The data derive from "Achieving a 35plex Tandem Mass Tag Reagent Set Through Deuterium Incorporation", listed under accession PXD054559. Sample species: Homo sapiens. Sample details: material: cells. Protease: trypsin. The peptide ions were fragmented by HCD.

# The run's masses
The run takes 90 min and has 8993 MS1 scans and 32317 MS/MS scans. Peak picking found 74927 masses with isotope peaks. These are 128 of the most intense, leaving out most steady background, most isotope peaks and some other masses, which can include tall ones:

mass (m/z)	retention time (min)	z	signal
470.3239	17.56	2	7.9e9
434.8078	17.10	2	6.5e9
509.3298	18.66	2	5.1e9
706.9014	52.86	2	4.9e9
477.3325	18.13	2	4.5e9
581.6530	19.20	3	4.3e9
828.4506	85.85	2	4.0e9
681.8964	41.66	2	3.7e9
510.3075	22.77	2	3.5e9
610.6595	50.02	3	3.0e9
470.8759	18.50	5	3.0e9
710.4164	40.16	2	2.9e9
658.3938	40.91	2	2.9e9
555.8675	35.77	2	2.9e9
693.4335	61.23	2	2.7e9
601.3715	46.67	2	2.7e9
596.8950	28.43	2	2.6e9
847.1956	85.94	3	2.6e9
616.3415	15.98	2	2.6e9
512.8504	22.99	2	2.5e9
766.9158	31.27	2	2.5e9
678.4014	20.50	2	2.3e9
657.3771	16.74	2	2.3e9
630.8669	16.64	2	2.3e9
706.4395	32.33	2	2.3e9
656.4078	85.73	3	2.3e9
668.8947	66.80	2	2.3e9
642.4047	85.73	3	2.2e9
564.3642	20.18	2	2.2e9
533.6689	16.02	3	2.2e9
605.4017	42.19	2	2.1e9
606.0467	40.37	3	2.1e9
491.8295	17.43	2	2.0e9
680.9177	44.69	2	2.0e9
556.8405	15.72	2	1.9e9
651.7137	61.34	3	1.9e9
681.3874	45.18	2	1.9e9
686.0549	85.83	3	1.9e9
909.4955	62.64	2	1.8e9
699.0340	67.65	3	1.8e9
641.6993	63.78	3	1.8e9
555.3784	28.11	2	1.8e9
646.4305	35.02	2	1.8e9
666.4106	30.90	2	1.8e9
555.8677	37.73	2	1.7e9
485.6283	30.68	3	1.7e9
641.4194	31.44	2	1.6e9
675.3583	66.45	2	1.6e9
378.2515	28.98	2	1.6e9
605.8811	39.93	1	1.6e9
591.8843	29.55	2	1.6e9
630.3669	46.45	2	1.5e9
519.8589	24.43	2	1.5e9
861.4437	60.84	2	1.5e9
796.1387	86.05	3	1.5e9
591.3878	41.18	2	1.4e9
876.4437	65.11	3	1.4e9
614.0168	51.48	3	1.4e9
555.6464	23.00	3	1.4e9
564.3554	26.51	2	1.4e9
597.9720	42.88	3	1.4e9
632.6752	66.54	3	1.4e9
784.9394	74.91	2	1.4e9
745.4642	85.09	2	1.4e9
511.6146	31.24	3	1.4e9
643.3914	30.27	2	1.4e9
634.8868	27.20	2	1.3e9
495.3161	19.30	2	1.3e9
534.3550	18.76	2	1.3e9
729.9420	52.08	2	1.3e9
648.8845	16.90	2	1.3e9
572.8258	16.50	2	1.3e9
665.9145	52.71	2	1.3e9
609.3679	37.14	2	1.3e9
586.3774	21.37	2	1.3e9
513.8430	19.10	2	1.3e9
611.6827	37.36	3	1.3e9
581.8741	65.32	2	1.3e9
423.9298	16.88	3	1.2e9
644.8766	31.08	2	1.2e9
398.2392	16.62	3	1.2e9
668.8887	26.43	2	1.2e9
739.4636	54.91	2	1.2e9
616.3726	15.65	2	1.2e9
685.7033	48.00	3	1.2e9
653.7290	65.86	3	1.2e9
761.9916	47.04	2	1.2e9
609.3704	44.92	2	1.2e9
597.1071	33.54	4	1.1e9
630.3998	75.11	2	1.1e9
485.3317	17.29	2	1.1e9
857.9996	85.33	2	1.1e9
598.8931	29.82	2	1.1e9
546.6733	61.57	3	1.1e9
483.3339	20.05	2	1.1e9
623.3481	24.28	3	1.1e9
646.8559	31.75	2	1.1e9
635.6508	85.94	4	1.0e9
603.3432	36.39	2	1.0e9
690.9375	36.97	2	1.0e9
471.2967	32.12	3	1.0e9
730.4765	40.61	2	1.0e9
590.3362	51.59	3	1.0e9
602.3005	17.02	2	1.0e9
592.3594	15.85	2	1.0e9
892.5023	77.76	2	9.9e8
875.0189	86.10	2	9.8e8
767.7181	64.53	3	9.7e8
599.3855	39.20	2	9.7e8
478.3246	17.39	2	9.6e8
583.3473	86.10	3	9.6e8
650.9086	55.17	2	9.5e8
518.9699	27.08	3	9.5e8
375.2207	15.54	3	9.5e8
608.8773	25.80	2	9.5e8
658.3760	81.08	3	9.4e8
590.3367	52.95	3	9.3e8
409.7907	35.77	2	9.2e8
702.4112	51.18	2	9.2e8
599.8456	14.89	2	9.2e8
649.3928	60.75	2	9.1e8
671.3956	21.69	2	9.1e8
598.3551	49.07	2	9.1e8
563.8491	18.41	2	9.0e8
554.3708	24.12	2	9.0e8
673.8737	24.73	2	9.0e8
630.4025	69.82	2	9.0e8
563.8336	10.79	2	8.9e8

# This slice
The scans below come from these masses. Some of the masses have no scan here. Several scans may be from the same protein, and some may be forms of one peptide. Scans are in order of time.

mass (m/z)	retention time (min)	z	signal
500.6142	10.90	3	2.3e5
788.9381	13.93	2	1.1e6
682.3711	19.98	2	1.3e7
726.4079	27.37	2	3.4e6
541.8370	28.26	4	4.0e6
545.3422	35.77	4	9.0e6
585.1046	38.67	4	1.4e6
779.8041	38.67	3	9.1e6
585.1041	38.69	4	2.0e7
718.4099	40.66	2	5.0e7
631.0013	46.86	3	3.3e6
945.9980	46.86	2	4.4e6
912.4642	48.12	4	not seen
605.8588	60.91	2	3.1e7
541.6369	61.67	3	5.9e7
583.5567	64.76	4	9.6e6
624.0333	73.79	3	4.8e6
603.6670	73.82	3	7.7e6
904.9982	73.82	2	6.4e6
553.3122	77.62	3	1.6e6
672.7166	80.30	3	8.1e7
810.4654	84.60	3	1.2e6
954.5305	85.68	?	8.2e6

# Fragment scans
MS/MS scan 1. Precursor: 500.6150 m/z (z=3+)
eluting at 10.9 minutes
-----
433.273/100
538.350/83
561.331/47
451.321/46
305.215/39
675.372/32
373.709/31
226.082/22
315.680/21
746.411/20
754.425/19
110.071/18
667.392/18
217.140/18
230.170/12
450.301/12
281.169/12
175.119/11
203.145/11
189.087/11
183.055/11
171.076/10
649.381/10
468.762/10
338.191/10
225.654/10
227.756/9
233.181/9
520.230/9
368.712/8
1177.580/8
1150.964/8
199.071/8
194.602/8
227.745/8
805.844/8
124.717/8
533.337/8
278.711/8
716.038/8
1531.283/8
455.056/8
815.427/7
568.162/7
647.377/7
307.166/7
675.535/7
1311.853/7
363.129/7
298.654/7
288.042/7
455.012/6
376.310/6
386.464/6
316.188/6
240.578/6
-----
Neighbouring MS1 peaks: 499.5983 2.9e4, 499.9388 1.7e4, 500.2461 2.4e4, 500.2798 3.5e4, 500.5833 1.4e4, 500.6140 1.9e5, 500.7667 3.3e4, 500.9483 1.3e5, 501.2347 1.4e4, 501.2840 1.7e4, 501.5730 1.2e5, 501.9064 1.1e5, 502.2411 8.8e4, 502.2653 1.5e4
Peak assignments:
305.215 whole tag
368.712 y4-H2O²⁺
433.273 b1
451.321 y1
533.337 a2
538.350 y2
561.331 b2
647.377 a3
649.381 y3-H2O
667.392 y3
675.372 b3
746.411 b4
754.425 y4
815.427 b5-H2O
Top candidate: [TMTpro]-QQNASESK[TMTpro]
Confidence: 0.99
Source protein: ATPase family AAA domain-containing protein 2 (ATAD2, Q6PL18)

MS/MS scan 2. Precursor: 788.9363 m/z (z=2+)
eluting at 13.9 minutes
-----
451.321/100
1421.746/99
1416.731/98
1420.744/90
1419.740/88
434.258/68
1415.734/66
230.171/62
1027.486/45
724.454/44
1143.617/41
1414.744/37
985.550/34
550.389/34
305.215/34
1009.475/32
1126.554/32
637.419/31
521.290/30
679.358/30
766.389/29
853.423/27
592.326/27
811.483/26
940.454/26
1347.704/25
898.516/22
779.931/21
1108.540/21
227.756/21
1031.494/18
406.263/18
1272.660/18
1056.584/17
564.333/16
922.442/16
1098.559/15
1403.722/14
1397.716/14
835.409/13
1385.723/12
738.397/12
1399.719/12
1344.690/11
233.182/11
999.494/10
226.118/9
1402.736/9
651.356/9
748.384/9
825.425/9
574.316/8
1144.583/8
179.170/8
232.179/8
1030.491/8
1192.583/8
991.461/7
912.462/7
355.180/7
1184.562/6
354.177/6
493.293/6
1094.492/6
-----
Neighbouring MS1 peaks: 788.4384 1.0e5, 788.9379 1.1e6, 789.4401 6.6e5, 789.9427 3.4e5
Peak assignments:
305.215 whole tag
406.263 a1
434.258 b1
451.321 y1
493.293 a2
521.290 b2
550.389 y2
564.333 a3
574.316 b3-H2O
592.326 b3
637.419 y3
679.358 b4
724.454 y4
738.397 a5
748.384 b5-H2O
766.389 b5
779.931 precursor-H2O²⁺
811.483 y5
825.425 a6
835.409 b6-H2O
853.423 b6
898.516 y6
912.462 a7
922.442 b7-H2O
940.454 b7
985.550 y7
999.494 a8
1009.475 b8-H2O
1027.486 b8
1056.584 y8
1098.559 a9
1108.540 b9-H2O
1126.554 b9
1143.617 y9
Top candidate: [TMTpro]-ESASSSSSVK[TMTpro]
Confidence: 0.99
Source protein: DNA methyltransferase 1-associated protein 1 (DMAP1, Q9NPF5)

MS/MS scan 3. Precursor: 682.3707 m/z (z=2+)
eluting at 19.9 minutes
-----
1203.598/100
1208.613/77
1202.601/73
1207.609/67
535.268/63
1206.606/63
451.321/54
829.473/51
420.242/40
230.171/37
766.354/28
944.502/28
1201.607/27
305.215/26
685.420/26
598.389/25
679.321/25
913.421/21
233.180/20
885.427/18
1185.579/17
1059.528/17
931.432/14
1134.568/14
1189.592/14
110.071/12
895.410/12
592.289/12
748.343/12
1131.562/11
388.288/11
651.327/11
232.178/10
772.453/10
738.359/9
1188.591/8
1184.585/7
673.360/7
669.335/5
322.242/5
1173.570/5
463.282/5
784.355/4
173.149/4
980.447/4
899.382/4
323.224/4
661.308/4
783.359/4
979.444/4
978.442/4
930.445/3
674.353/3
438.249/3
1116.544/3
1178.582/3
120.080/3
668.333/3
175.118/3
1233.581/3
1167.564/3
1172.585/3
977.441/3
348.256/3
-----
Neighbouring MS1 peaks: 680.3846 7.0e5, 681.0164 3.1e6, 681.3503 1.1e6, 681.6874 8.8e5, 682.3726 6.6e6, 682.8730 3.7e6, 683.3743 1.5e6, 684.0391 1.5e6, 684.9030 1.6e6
Peak assignments:
120.080 Imm-F
305.215 whole tag
420.242 b1
451.321 y1
535.268 b2
592.289 b3
598.389 y2
651.327 a4
661.308 b4-H2O
673.360 precursor-H2O²⁺
679.321 b4
685.420 y3
738.359 a5
748.343 b5-H2O
766.354 b5
772.453 y4
829.473 y5
885.427 a6
895.410 b6-H2O
913.421 b6
944.502 y6
Top candidate: [TMTpro]-DDGSSFK[TMTpro]
Confidence: 0.99
Source protein: Replication factor C subunit 1 (RFC1, P35251)

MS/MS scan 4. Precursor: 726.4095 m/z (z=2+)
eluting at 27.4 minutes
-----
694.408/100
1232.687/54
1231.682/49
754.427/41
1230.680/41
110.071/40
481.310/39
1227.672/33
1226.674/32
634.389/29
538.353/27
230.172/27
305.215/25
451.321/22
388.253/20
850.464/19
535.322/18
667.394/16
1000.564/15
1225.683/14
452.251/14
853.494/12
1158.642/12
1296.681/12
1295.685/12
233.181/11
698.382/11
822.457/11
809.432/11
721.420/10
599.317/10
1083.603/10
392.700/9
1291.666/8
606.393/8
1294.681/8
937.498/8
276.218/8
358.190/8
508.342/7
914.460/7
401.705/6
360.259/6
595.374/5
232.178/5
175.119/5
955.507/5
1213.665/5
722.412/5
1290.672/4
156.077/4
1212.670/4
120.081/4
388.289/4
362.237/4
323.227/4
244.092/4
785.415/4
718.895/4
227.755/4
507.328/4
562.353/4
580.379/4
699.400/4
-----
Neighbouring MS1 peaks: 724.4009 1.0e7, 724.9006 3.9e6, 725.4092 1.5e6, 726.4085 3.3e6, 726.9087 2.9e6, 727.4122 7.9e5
Peak assignments:
120.081 Imm-F
305.215 whole tag
451.321 y1
452.251 b1
535.322 b2-CH4SO
538.353 y2
599.317 b2
634.389 b3-CH4SO
667.394 y3
694.408 precursor-CH4SO²⁺
698.382 b3
721.420 b4-CH4SO
754.427 y4
785.415 b4
850.464 b5-CH4SO
853.494 y5
914.460 b5
937.498 b6-CH4SO
1000.564 y6
Top candidate: [TMTpro]-M[Oxidation]FVSESK[TMTpro]
Confidence: 0.99
Source protein: Protein XRP2 (RP2, O75695)

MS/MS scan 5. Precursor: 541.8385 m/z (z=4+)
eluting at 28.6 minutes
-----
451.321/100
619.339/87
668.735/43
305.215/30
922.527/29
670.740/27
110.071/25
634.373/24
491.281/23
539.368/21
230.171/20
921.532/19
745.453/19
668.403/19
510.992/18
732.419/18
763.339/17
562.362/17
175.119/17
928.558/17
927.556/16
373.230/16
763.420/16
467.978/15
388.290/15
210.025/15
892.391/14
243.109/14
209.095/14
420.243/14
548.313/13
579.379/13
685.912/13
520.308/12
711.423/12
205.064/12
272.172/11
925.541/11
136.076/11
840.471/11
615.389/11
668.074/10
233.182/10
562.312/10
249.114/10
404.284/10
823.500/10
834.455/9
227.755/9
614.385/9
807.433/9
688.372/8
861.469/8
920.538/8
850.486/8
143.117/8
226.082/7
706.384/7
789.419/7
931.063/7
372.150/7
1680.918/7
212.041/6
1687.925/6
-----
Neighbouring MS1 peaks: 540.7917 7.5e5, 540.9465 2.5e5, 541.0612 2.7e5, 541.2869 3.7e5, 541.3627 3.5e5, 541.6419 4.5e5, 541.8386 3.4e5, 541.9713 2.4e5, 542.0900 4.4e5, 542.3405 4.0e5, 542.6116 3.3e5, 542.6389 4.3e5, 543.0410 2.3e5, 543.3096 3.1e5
Peak assignments:
305.215 whole tag
451.321 y1
467.978 y7³⁺
510.992 y8³⁺
539.368 y4²⁺
634.373 b3
763.420 b4
823.500 y9²⁺
834.455 b5
Top candidate: [TMTpro]-TLDEAPRPPK[TMTpro]K[TMTpro]
Confidence: 0.99
Source protein: Misshapen-like kinase 1 (MINK1, Q8N4C8)

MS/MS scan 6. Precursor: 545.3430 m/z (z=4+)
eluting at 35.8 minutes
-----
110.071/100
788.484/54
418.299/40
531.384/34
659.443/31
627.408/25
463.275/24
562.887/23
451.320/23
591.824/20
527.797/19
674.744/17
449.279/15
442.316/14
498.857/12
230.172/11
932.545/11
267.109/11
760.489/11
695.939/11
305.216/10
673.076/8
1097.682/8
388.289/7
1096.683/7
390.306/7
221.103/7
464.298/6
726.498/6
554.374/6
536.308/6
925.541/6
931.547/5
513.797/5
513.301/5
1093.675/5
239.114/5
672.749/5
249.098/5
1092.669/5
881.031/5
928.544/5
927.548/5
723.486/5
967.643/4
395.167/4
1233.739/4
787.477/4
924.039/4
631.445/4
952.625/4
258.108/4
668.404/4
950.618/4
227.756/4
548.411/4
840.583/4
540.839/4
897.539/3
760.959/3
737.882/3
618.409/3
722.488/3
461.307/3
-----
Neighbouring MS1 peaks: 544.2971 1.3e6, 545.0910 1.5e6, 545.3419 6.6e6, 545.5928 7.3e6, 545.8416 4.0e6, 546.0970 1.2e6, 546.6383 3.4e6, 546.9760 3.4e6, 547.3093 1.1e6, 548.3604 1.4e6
Peak assignments:
110.071 Imm-H
239.114 internal-EH-CO
249.098 internal-EH-H2O
258.108 internal-QE
267.109 internal-EH
305.216 whole tag
390.306 a1
395.167 internal-QEH
418.299 b1
442.316 y2²⁺
451.320 y1
463.275 b5²⁺
464.298 y6³⁺
498.857 y3²⁺
527.797 b6²⁺
531.384 b2
540.839 precursor-H2O⁴⁺
554.374 y4-NH3²⁺
562.887 y4²⁺
591.824 b7²⁺
618.409 y5-H2O²⁺
627.408 y5²⁺
631.445 a3
659.443 b3
695.939 y6²⁺
760.489 a4
788.484 b4
881.031 y9²⁺
925.541 b5
Top candidate: [TMTpro]-ILQEHEQIK[TMTpro]K[TMTpro]
Confidence: 0.99
Source protein: Eukaryotic translation initiation factor 3 subunit A (EIF3A, Q14152)

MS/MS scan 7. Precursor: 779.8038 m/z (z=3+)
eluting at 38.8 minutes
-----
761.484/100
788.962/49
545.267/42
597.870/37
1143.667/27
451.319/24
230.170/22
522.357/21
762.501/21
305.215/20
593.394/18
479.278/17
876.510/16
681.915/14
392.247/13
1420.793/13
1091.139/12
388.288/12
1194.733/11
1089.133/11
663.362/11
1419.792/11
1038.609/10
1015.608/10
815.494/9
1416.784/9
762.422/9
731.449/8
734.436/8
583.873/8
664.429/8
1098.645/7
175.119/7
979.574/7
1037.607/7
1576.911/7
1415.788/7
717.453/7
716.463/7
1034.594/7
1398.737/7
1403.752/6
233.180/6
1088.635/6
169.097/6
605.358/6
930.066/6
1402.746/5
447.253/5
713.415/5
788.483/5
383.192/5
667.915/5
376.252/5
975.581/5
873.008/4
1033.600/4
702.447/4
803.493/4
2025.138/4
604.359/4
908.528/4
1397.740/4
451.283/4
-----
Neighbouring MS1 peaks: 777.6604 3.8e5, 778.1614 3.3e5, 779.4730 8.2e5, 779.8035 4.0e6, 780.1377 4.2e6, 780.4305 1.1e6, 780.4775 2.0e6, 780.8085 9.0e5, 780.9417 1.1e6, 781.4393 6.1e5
Peak assignments:
169.097 internal-PA
305.215 whole tag
383.192 internal-PAVD
392.247 b1
451.283 a2
451.319 y1
479.278 b2
522.357 y2
593.394 y3
597.870 b6²⁺
663.362 b4
664.429 y4
681.915 b8²⁺
716.463 internal-PSVK[TMTpro]
731.449 b9²⁺
761.484 y5
788.483 y10²⁺
788.962 b10²⁺
873.008 b12²⁺
876.510 y6
908.528 b13²⁺
930.066 y13²⁺
975.581 y7
1143.667 y9
1194.733 b6
1576.911 b10
Top candidate: [TMTpro]-SSPSVK[TMTpro]PAVDPAAAK[TMTpro]
Confidence: 0.99
Source protein: Anamorsin (CIAPIN1, Q6FI81)

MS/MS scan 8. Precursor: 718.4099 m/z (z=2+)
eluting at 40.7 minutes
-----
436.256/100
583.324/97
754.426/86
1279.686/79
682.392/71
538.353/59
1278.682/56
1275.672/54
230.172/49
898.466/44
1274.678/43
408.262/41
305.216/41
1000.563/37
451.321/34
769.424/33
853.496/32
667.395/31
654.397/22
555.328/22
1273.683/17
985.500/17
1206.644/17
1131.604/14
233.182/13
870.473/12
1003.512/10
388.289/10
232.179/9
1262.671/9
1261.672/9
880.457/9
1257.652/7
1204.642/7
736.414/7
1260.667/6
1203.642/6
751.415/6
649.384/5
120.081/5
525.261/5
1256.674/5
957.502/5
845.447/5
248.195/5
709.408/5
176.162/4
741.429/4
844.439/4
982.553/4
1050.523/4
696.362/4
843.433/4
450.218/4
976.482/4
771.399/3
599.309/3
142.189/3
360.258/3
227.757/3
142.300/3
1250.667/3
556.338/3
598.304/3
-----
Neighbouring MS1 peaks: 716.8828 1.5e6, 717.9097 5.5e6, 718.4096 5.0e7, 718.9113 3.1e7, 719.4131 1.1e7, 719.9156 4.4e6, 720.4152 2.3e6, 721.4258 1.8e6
Against scan 4, the neutral mass is about 16.00 Da lighter. The peaks in common include scan 4's y1, y2, y3, y4, y5 and y6. Shifted by that mass: scan 4's b1 to 436.256, b2 to 583.324, b3 to 682.392, b4 to 769.424, b5 to 898.466.
Peak assignments:
120.081 Imm-F
305.216 whole tag
408.262 a1
436.256 b1
451.321 y1
538.353 y2
555.328 a2
583.324 b2
649.384 y3-H2O
654.397 a3
667.395 y3
682.392 b3
709.408 precursor-H2O²⁺
736.414 y4-H2O
741.429 a4
751.415 b4-H2O
754.426 y4
769.424 b4
853.496 y5
870.473 a5
880.457 b5-H2O
898.466 b5
957.502 a6
982.553 y6-H2O
985.500 b6
1000.563 y6
Top candidate: [TMTpro]-MFVSESK[TMTpro]
Confidence: 0.99
Source protein: Protein XRP2 (RP2, O75695)

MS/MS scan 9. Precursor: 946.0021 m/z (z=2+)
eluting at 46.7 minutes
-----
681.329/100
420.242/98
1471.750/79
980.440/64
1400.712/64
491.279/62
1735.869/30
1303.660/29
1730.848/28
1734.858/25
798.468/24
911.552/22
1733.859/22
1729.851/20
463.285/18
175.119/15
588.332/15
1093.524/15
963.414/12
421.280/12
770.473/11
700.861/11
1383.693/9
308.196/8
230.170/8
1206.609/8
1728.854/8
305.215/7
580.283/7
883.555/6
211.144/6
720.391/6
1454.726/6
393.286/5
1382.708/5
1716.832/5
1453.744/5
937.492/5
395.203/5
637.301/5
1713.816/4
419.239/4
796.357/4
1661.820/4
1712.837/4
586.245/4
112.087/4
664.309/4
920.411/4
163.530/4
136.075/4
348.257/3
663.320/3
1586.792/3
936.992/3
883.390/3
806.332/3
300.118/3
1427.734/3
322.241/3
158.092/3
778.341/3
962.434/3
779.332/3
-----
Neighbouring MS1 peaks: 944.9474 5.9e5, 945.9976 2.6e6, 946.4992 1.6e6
Peak assignments:
112.087 Imm-R-NH3
136.075 Imm-Y
158.092 y1-NH3
175.119 y1
211.144 internal-PL
300.118 internal-PSD
305.215 whole tag
308.196 internal-PPL
395.203 y3
420.242 b1
421.280 internal-PPLL
463.285 a2
491.279 b2
580.283 y5
586.245 internal-PSDTGQ
588.332 b3
663.320 y6-H2O
664.309 y6-NH3
681.329 y6
700.861 y13²⁺
770.473 a5
778.341 y7-H2O
779.332 y7-NH3
796.357 y7
798.468 b5
883.390 y8
883.555 a6
911.552 b6
936.992 precursor-H2O²⁺
937.492 precursor-H2O²⁺ M+1
962.434 y9-H2O
963.414 y9-NH3
980.440 y9
1093.524 y10
1206.609 y11
1303.660 y12
1382.708 y13-H2O
1383.693 y13-NH3
1400.712 y13
1453.744 y14-H2O
1454.726 y14-NH3
1471.750 y14
Top candidate: [TMTpro]-DAPPLLPSDTGQGYR
Confidence: 0.99
Source protein: DNA methyltransferase 1-associated protein 1 (DMAP1, Q9NPF5)

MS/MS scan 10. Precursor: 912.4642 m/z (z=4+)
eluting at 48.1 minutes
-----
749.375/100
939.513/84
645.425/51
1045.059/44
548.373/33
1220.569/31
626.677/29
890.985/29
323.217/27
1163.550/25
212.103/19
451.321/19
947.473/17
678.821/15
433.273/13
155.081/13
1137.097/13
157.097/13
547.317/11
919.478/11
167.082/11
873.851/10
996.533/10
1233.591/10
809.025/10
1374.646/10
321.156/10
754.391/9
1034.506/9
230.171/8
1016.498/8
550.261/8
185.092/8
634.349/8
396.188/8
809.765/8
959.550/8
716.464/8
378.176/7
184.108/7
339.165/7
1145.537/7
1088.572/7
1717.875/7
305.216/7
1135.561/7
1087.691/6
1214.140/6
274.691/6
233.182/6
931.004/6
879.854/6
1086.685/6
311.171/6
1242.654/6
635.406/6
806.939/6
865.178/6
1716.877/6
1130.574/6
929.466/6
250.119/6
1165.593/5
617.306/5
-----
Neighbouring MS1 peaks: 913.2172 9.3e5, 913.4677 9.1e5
Peak assignments:
155.081 internal-GP
157.097 internal-PS-CO
167.082 internal-PS-H2O
184.108 internal-PN-CO
185.092 internal-PS
212.103 internal-PN
274.691 y2²⁺
305.216 whole tag
323.217 y3²⁺
339.165 internal-PGPS
396.188 internal-PSPN
433.273 b1
451.321 y1
547.317 b2
548.373 y2
550.261 internal-PGPSPN
626.677 y14³⁺
634.349 b3
645.425 y3
716.464 y4
749.375 b4
806.939 y11²⁺
809.765 y20³⁺
890.985 y13²⁺
919.478 a6
929.466 b6-H2O
931.004 y14-NH3²⁺
939.513 y14²⁺
947.473 b6
959.550 y6
996.533 y15²⁺
1016.498 b7-H2O
1034.506 b7
1045.059 y16²⁺
1088.572 y17²⁺
1135.561 a8
1137.097 y18²⁺
1145.537 b8-H2O
1163.550 b8
1214.140 y20²⁺
1220.569 b9
1242.654 y21²⁺
1374.646 b11
Top candidate: [TMTpro]-QNSDPTSEGPGPSPNPPAWVRPDNEAPPK[TMTpro]
Confidence: 0.99
Source protein: Misshapen-like kinase 1 (MINK1, Q8N4C8)

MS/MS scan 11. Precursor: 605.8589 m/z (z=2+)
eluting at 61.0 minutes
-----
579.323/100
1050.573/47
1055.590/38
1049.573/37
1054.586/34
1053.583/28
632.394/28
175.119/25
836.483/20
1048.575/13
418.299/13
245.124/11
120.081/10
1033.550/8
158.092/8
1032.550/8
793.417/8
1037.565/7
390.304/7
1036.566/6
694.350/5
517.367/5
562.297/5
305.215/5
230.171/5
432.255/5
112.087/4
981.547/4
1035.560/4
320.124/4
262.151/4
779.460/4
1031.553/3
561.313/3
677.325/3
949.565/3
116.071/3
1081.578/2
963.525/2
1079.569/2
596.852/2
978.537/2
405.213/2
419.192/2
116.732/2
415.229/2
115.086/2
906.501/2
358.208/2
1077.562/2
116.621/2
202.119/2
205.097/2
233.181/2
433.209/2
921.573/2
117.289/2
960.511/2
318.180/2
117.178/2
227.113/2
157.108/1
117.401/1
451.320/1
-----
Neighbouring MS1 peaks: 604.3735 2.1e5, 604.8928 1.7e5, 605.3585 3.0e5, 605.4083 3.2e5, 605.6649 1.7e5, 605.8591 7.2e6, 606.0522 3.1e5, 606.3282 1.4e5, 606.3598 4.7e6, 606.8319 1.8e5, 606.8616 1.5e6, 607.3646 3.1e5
Peak assignments:
112.087 Imm-R-NH3
120.081 Imm-F
157.108 y1-H2O
158.092 y1-NH3
175.119 y1
205.097 internal-FG
245.124 y2-NH3
262.151 y2
305.215 whole tag
318.180 internal-FGL
320.124 internal-DFG
358.208 y3-NH3
390.304 a1
405.213 internal-FGLS
415.229 y4-NH3
418.299 b1
419.192 internal-VDFG
432.255 y4
433.209 internal-DFGL
517.367 b2
561.313 y5-H2O
562.297 y5-NH3
579.323 y5
596.852 precursor-H2O²⁺
632.394 b3
677.325 y6-NH3
694.350 y6
779.460 b4
793.417 y7
836.483 b5
921.573 a6
949.565 b6
Top candidate: [TMTpro]-IVDFGLSR
Confidence: 0.99
Source protein: Serine/threonine-protein kinase 17A (STK17A, Q9UEE5)

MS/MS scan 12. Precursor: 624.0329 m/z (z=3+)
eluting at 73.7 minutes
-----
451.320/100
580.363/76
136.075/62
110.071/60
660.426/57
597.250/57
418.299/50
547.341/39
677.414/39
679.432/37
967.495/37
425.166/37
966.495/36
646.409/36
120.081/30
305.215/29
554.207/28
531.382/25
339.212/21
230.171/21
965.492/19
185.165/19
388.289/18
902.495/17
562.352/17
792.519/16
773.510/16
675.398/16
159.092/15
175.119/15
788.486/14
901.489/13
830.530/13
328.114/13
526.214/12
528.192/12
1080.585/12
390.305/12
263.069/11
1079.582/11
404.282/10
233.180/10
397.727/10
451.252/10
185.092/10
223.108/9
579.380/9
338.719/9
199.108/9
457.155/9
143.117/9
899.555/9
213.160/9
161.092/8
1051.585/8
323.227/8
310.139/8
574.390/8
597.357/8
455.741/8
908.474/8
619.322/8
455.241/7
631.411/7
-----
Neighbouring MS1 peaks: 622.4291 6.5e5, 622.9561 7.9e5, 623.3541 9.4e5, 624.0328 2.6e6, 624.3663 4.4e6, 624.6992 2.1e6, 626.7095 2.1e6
Peak assignments:
305.215 whole tag
390.305 a1
418.299 b1
451.320 y1
531.382 b2
562.352 y2-H2O
580.363 y2
646.409 b3
679.432 y3
792.519 y4
908.474 b5
965.492 b6
Top candidate: [TMTpro]-LLDM[Oxidation]DGIIVEK[TMTpro]
Confidence: 0.99
Source protein: Eukaryotic translation initiation factor 3 subunit A (EIF3A, Q14152)

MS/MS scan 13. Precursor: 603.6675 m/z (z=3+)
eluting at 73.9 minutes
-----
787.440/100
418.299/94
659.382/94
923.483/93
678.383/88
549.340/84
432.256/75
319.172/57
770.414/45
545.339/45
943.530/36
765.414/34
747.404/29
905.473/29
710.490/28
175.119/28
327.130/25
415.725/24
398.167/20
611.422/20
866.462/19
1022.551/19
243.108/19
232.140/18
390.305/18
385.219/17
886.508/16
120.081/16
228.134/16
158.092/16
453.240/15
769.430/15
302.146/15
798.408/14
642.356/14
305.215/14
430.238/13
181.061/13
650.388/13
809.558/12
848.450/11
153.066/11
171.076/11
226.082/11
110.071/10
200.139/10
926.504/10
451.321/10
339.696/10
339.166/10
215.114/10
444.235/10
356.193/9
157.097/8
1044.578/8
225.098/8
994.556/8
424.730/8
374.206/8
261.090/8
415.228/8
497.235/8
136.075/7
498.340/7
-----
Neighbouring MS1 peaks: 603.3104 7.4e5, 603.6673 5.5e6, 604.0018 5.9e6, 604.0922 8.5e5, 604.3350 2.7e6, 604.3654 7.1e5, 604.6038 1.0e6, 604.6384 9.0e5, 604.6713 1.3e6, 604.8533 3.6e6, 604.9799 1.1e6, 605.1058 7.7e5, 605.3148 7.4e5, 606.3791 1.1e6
Peak assignments:
157.097 internal-GV
158.092 y1-NH3
175.119 y1
200.139 internal-VQ-CO
215.114 y2-NH3
228.134 internal-VQ
232.140 y2
243.108 internal-QN
261.090 internal-ME
302.146 y3-NH3
305.215 whole tag
319.172 y3
356.193 internal-QNL
385.219 y7-H2O²⁺
390.305 a1
415.228 y4-NH3
418.299 b1
432.256 y4
545.339 y5
549.340 b2
642.356 y6-NH3
650.388 a3
659.382 y6
678.383 b3
747.404 b4-H2O
765.414 b4
769.430 y7-H2O
770.414 y7-NH3
787.440 y7
848.450 b5-H2O
866.462 b5
886.508 y8
905.473 b6-H2O
923.483 b6
926.504 y9-NH3
943.530 y9
994.556 a7
1022.551 b7
1044.578 y10
Top candidate: [TMTpro]-IMESTGVQNLLSGR
Confidence: 0.99
Source protein: Glycerol-3-phosphate acyltransferase 2, mitochondrial (GPAT2, Q6NUI2)

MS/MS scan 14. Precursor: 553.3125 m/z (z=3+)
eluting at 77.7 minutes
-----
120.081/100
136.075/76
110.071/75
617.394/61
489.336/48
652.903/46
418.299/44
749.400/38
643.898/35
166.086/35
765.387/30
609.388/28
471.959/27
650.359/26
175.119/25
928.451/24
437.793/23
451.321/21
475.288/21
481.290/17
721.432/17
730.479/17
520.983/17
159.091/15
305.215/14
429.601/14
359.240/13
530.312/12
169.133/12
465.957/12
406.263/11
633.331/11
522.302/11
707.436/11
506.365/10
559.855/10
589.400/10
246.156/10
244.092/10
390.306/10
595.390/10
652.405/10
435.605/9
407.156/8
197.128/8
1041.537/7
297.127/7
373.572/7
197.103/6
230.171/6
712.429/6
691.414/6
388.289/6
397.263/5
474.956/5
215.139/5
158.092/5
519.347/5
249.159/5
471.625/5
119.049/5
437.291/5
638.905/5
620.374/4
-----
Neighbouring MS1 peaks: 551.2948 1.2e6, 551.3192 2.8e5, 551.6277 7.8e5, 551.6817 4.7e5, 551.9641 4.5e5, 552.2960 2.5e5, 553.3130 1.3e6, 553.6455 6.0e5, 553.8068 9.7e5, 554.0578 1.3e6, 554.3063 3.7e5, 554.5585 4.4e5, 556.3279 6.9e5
Peak assignments:
136.075 Imm-Y
158.092 y1-NH3
175.119 y1
246.156 y2
305.215 whole tag
359.240 y3
390.306 a1
407.156 internal-YDQ
418.299 b1
489.336 b2
522.302 y4
589.400 a3
617.394 b3
633.331 y5-NH3
650.359 y5
730.479 b4
765.387 y6
928.451 y7
1041.537 y8
Top candidate: [TMTpro]-LAQLYDQYLAR
Confidence: 0.99
Source protein: Coiled-coil and C2 domain-containing protein 2A (CC2D2A, Q9P2K1)

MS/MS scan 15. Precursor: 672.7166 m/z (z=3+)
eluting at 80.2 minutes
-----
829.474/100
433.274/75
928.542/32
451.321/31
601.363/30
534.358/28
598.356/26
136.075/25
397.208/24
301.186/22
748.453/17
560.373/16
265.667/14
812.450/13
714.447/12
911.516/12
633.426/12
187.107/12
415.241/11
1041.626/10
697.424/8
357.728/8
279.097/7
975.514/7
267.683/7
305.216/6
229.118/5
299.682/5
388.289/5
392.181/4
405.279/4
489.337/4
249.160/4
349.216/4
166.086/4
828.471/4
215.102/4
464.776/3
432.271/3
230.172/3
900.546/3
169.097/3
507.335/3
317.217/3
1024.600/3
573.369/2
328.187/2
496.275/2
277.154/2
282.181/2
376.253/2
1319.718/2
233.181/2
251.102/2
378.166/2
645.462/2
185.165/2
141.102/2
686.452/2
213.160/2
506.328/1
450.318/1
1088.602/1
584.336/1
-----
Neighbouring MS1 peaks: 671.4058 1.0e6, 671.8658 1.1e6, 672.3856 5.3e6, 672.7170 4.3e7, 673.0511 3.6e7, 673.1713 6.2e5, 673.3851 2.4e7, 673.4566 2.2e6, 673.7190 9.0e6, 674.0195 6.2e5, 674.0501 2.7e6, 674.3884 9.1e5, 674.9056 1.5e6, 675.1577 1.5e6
Peak assignments:
136.075 Imm-Y
141.102 internal-PA-CO
169.097 internal-PA
185.165 internal-VL-CO
187.107 internal-DV-CO
213.160 internal-VL
215.102 internal-DV
229.118 internal-LD
249.160 internal-LY-CO
251.102 internal-YD-CO
267.683 y2-CH4SO²⁺
277.154 internal-LY
279.097 internal-YD
282.181 internal-PAL
299.682 y2²⁺
305.216 whole tag
317.217 y3-CH4SO²⁺
328.187 internal-LDV
349.216 y3²⁺
378.166 internal-YDV
392.181 internal-LYD
397.208 internal-PALD
405.279 a1
433.274 b1
451.321 y1
496.275 y10³⁺
534.358 y2-CH4SO
573.369 a3
584.336 b3-NH3
598.356 y2
601.363 b3
633.426 y3-CH4SO
686.452 a4
697.424 y3
714.447 b4
748.453 y4-CH4SO
812.450 y4
829.474 b5
900.546 a6
911.516 b6-NH3
928.542 b6
975.514 y5
1024.600 b7-NH3
1041.626 b7
1088.602 y6
1319.718 b9
Top candidate: [TMTpro]-QPALDVLYDVM[Oxidation]K[TMTpro]
Confidence: 0.99
Source protein: Eukaryotic translation initiation factor 3 subunit A (EIF3A, Q14152)

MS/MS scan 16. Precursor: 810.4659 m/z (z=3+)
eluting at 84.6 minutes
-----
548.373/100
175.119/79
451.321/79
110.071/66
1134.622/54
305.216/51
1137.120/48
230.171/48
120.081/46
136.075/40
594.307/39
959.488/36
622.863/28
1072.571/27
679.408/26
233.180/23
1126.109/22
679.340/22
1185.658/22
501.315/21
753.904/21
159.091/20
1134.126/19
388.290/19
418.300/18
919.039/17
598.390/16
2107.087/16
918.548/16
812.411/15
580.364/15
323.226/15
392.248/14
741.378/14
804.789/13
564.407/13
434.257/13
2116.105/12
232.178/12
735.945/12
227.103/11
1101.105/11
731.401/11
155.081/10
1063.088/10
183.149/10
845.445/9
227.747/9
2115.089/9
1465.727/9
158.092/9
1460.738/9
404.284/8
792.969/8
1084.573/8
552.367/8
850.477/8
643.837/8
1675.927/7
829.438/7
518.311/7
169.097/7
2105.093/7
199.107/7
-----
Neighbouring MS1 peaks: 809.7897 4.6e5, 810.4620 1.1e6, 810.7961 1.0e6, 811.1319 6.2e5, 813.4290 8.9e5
Peak assignments:
120.081 Imm-F
158.092 y1-NH3
175.119 y1
305.216 whole tag
392.248 b1
501.315 y4
594.307 b3
622.863 b6²⁺
679.408 b7²⁺
731.401 y6
735.945 b8²⁺
741.378 b4
792.969 b9²⁺
804.789 precursor-NH3³⁺
812.411 b5
845.445 y7
918.548 y13²⁺
959.488 y8
1072.571 y9
1185.658 y10
Top candidate: [TMTpro]-SSDFAK[TMTpro]IINNTENLVR
Confidence: 0.90
Source protein: Phosphoserine aminotransferase (PSAT1, Q9Y617)

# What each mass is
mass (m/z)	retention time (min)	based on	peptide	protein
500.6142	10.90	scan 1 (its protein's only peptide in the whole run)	[TMTpro]-QQNASESK[TMTpro]	ATAD2 (rests on one peptide)
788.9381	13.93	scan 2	[TMTpro]-ESASSSSSVK[TMTpro]	DMAP1
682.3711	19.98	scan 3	[TMTpro]-DDGSSFK[TMTpro]	RFC1
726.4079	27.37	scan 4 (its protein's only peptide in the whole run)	[TMTpro]-M[Oxidation]FVSESK[TMTpro]	RP2 (rests on one peptide)
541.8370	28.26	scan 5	[TMTpro]-TLDEAPRPPK[TMTpro]K[TMTpro]	MINK1
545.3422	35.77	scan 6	[TMTpro]-ILQEHEQIK[TMTpro]K[TMTpro]	EIF3A
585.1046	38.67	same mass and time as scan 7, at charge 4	[TMTpro]-SSPSVK[TMTpro]PAVDPAAAK[TMTpro]	CIAPIN1
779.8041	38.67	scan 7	[TMTpro]-SSPSVK[TMTpro]PAVDPAAAK[TMTpro]	CIAPIN1
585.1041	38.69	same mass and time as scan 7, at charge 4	[TMTpro]-SSPSVK[TMTpro]PAVDPAAAK[TMTpro]	CIAPIN1
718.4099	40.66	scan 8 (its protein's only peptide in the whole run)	[TMTpro]-MFVSESK[TMTpro]	RP2 (rests on one peptide)
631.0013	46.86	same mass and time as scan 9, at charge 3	[TMTpro]-DAPPLLPSDTGQGYR	DMAP1
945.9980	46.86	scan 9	[TMTpro]-DAPPLLPSDTGQGYR	DMAP1
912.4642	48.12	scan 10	[TMTpro]-QNSDPTSEGPGPSPNPPAWVRPDNEAPPK[TMTpro]	MINK1
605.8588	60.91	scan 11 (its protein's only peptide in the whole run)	[TMTpro]-IVDFGLSR	STK17A (rests on one peptide)
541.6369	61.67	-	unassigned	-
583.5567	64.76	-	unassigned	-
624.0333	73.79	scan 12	[TMTpro]-LLDM[Oxidation]DGIIVEK[TMTpro]	EIF3A
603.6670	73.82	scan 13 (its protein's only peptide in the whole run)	[TMTpro]-IMESTGVQNLLSGR	GPAT2 (rests on one peptide)
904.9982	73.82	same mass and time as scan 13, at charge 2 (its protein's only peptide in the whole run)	[TMTpro]-IMESTGVQNLLSGR	GPAT2 (rests on one peptide)
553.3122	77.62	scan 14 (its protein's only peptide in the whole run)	[TMTpro]-LAQLYDQYLAR	CC2D2A (rests on one peptide)
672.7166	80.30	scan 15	[TMTpro]-QPALDVLYDVM[Oxidation]K[TMTpro]	EIF3A
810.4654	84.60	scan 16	[TMTpro]-SSDFAK[TMTpro]IINNTENLVR	PSAT1
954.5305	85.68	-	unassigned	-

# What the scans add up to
- Scans 2 and 9: 2 peptides of DNA methyltransferase 1-associated protein 1 (DMAP1, Q9NPF5). These scans cover residues 67-81 and 453-462 of its 467 residues.
- Scans 5 and 10: 2 peptides of Misshapen-like kinase 1 (MINK1, Q8N4C8). These scans cover residues 639-667 and 809-819 of its 1332 residues.
- Scans 6, 12 and 15: 3 peptides of Eukaryotic translation initiation factor 3 subunit A (EIF3A, Q14152). These scans cover residues 25-36, 341-351 and 624-633 of its 1382 residues.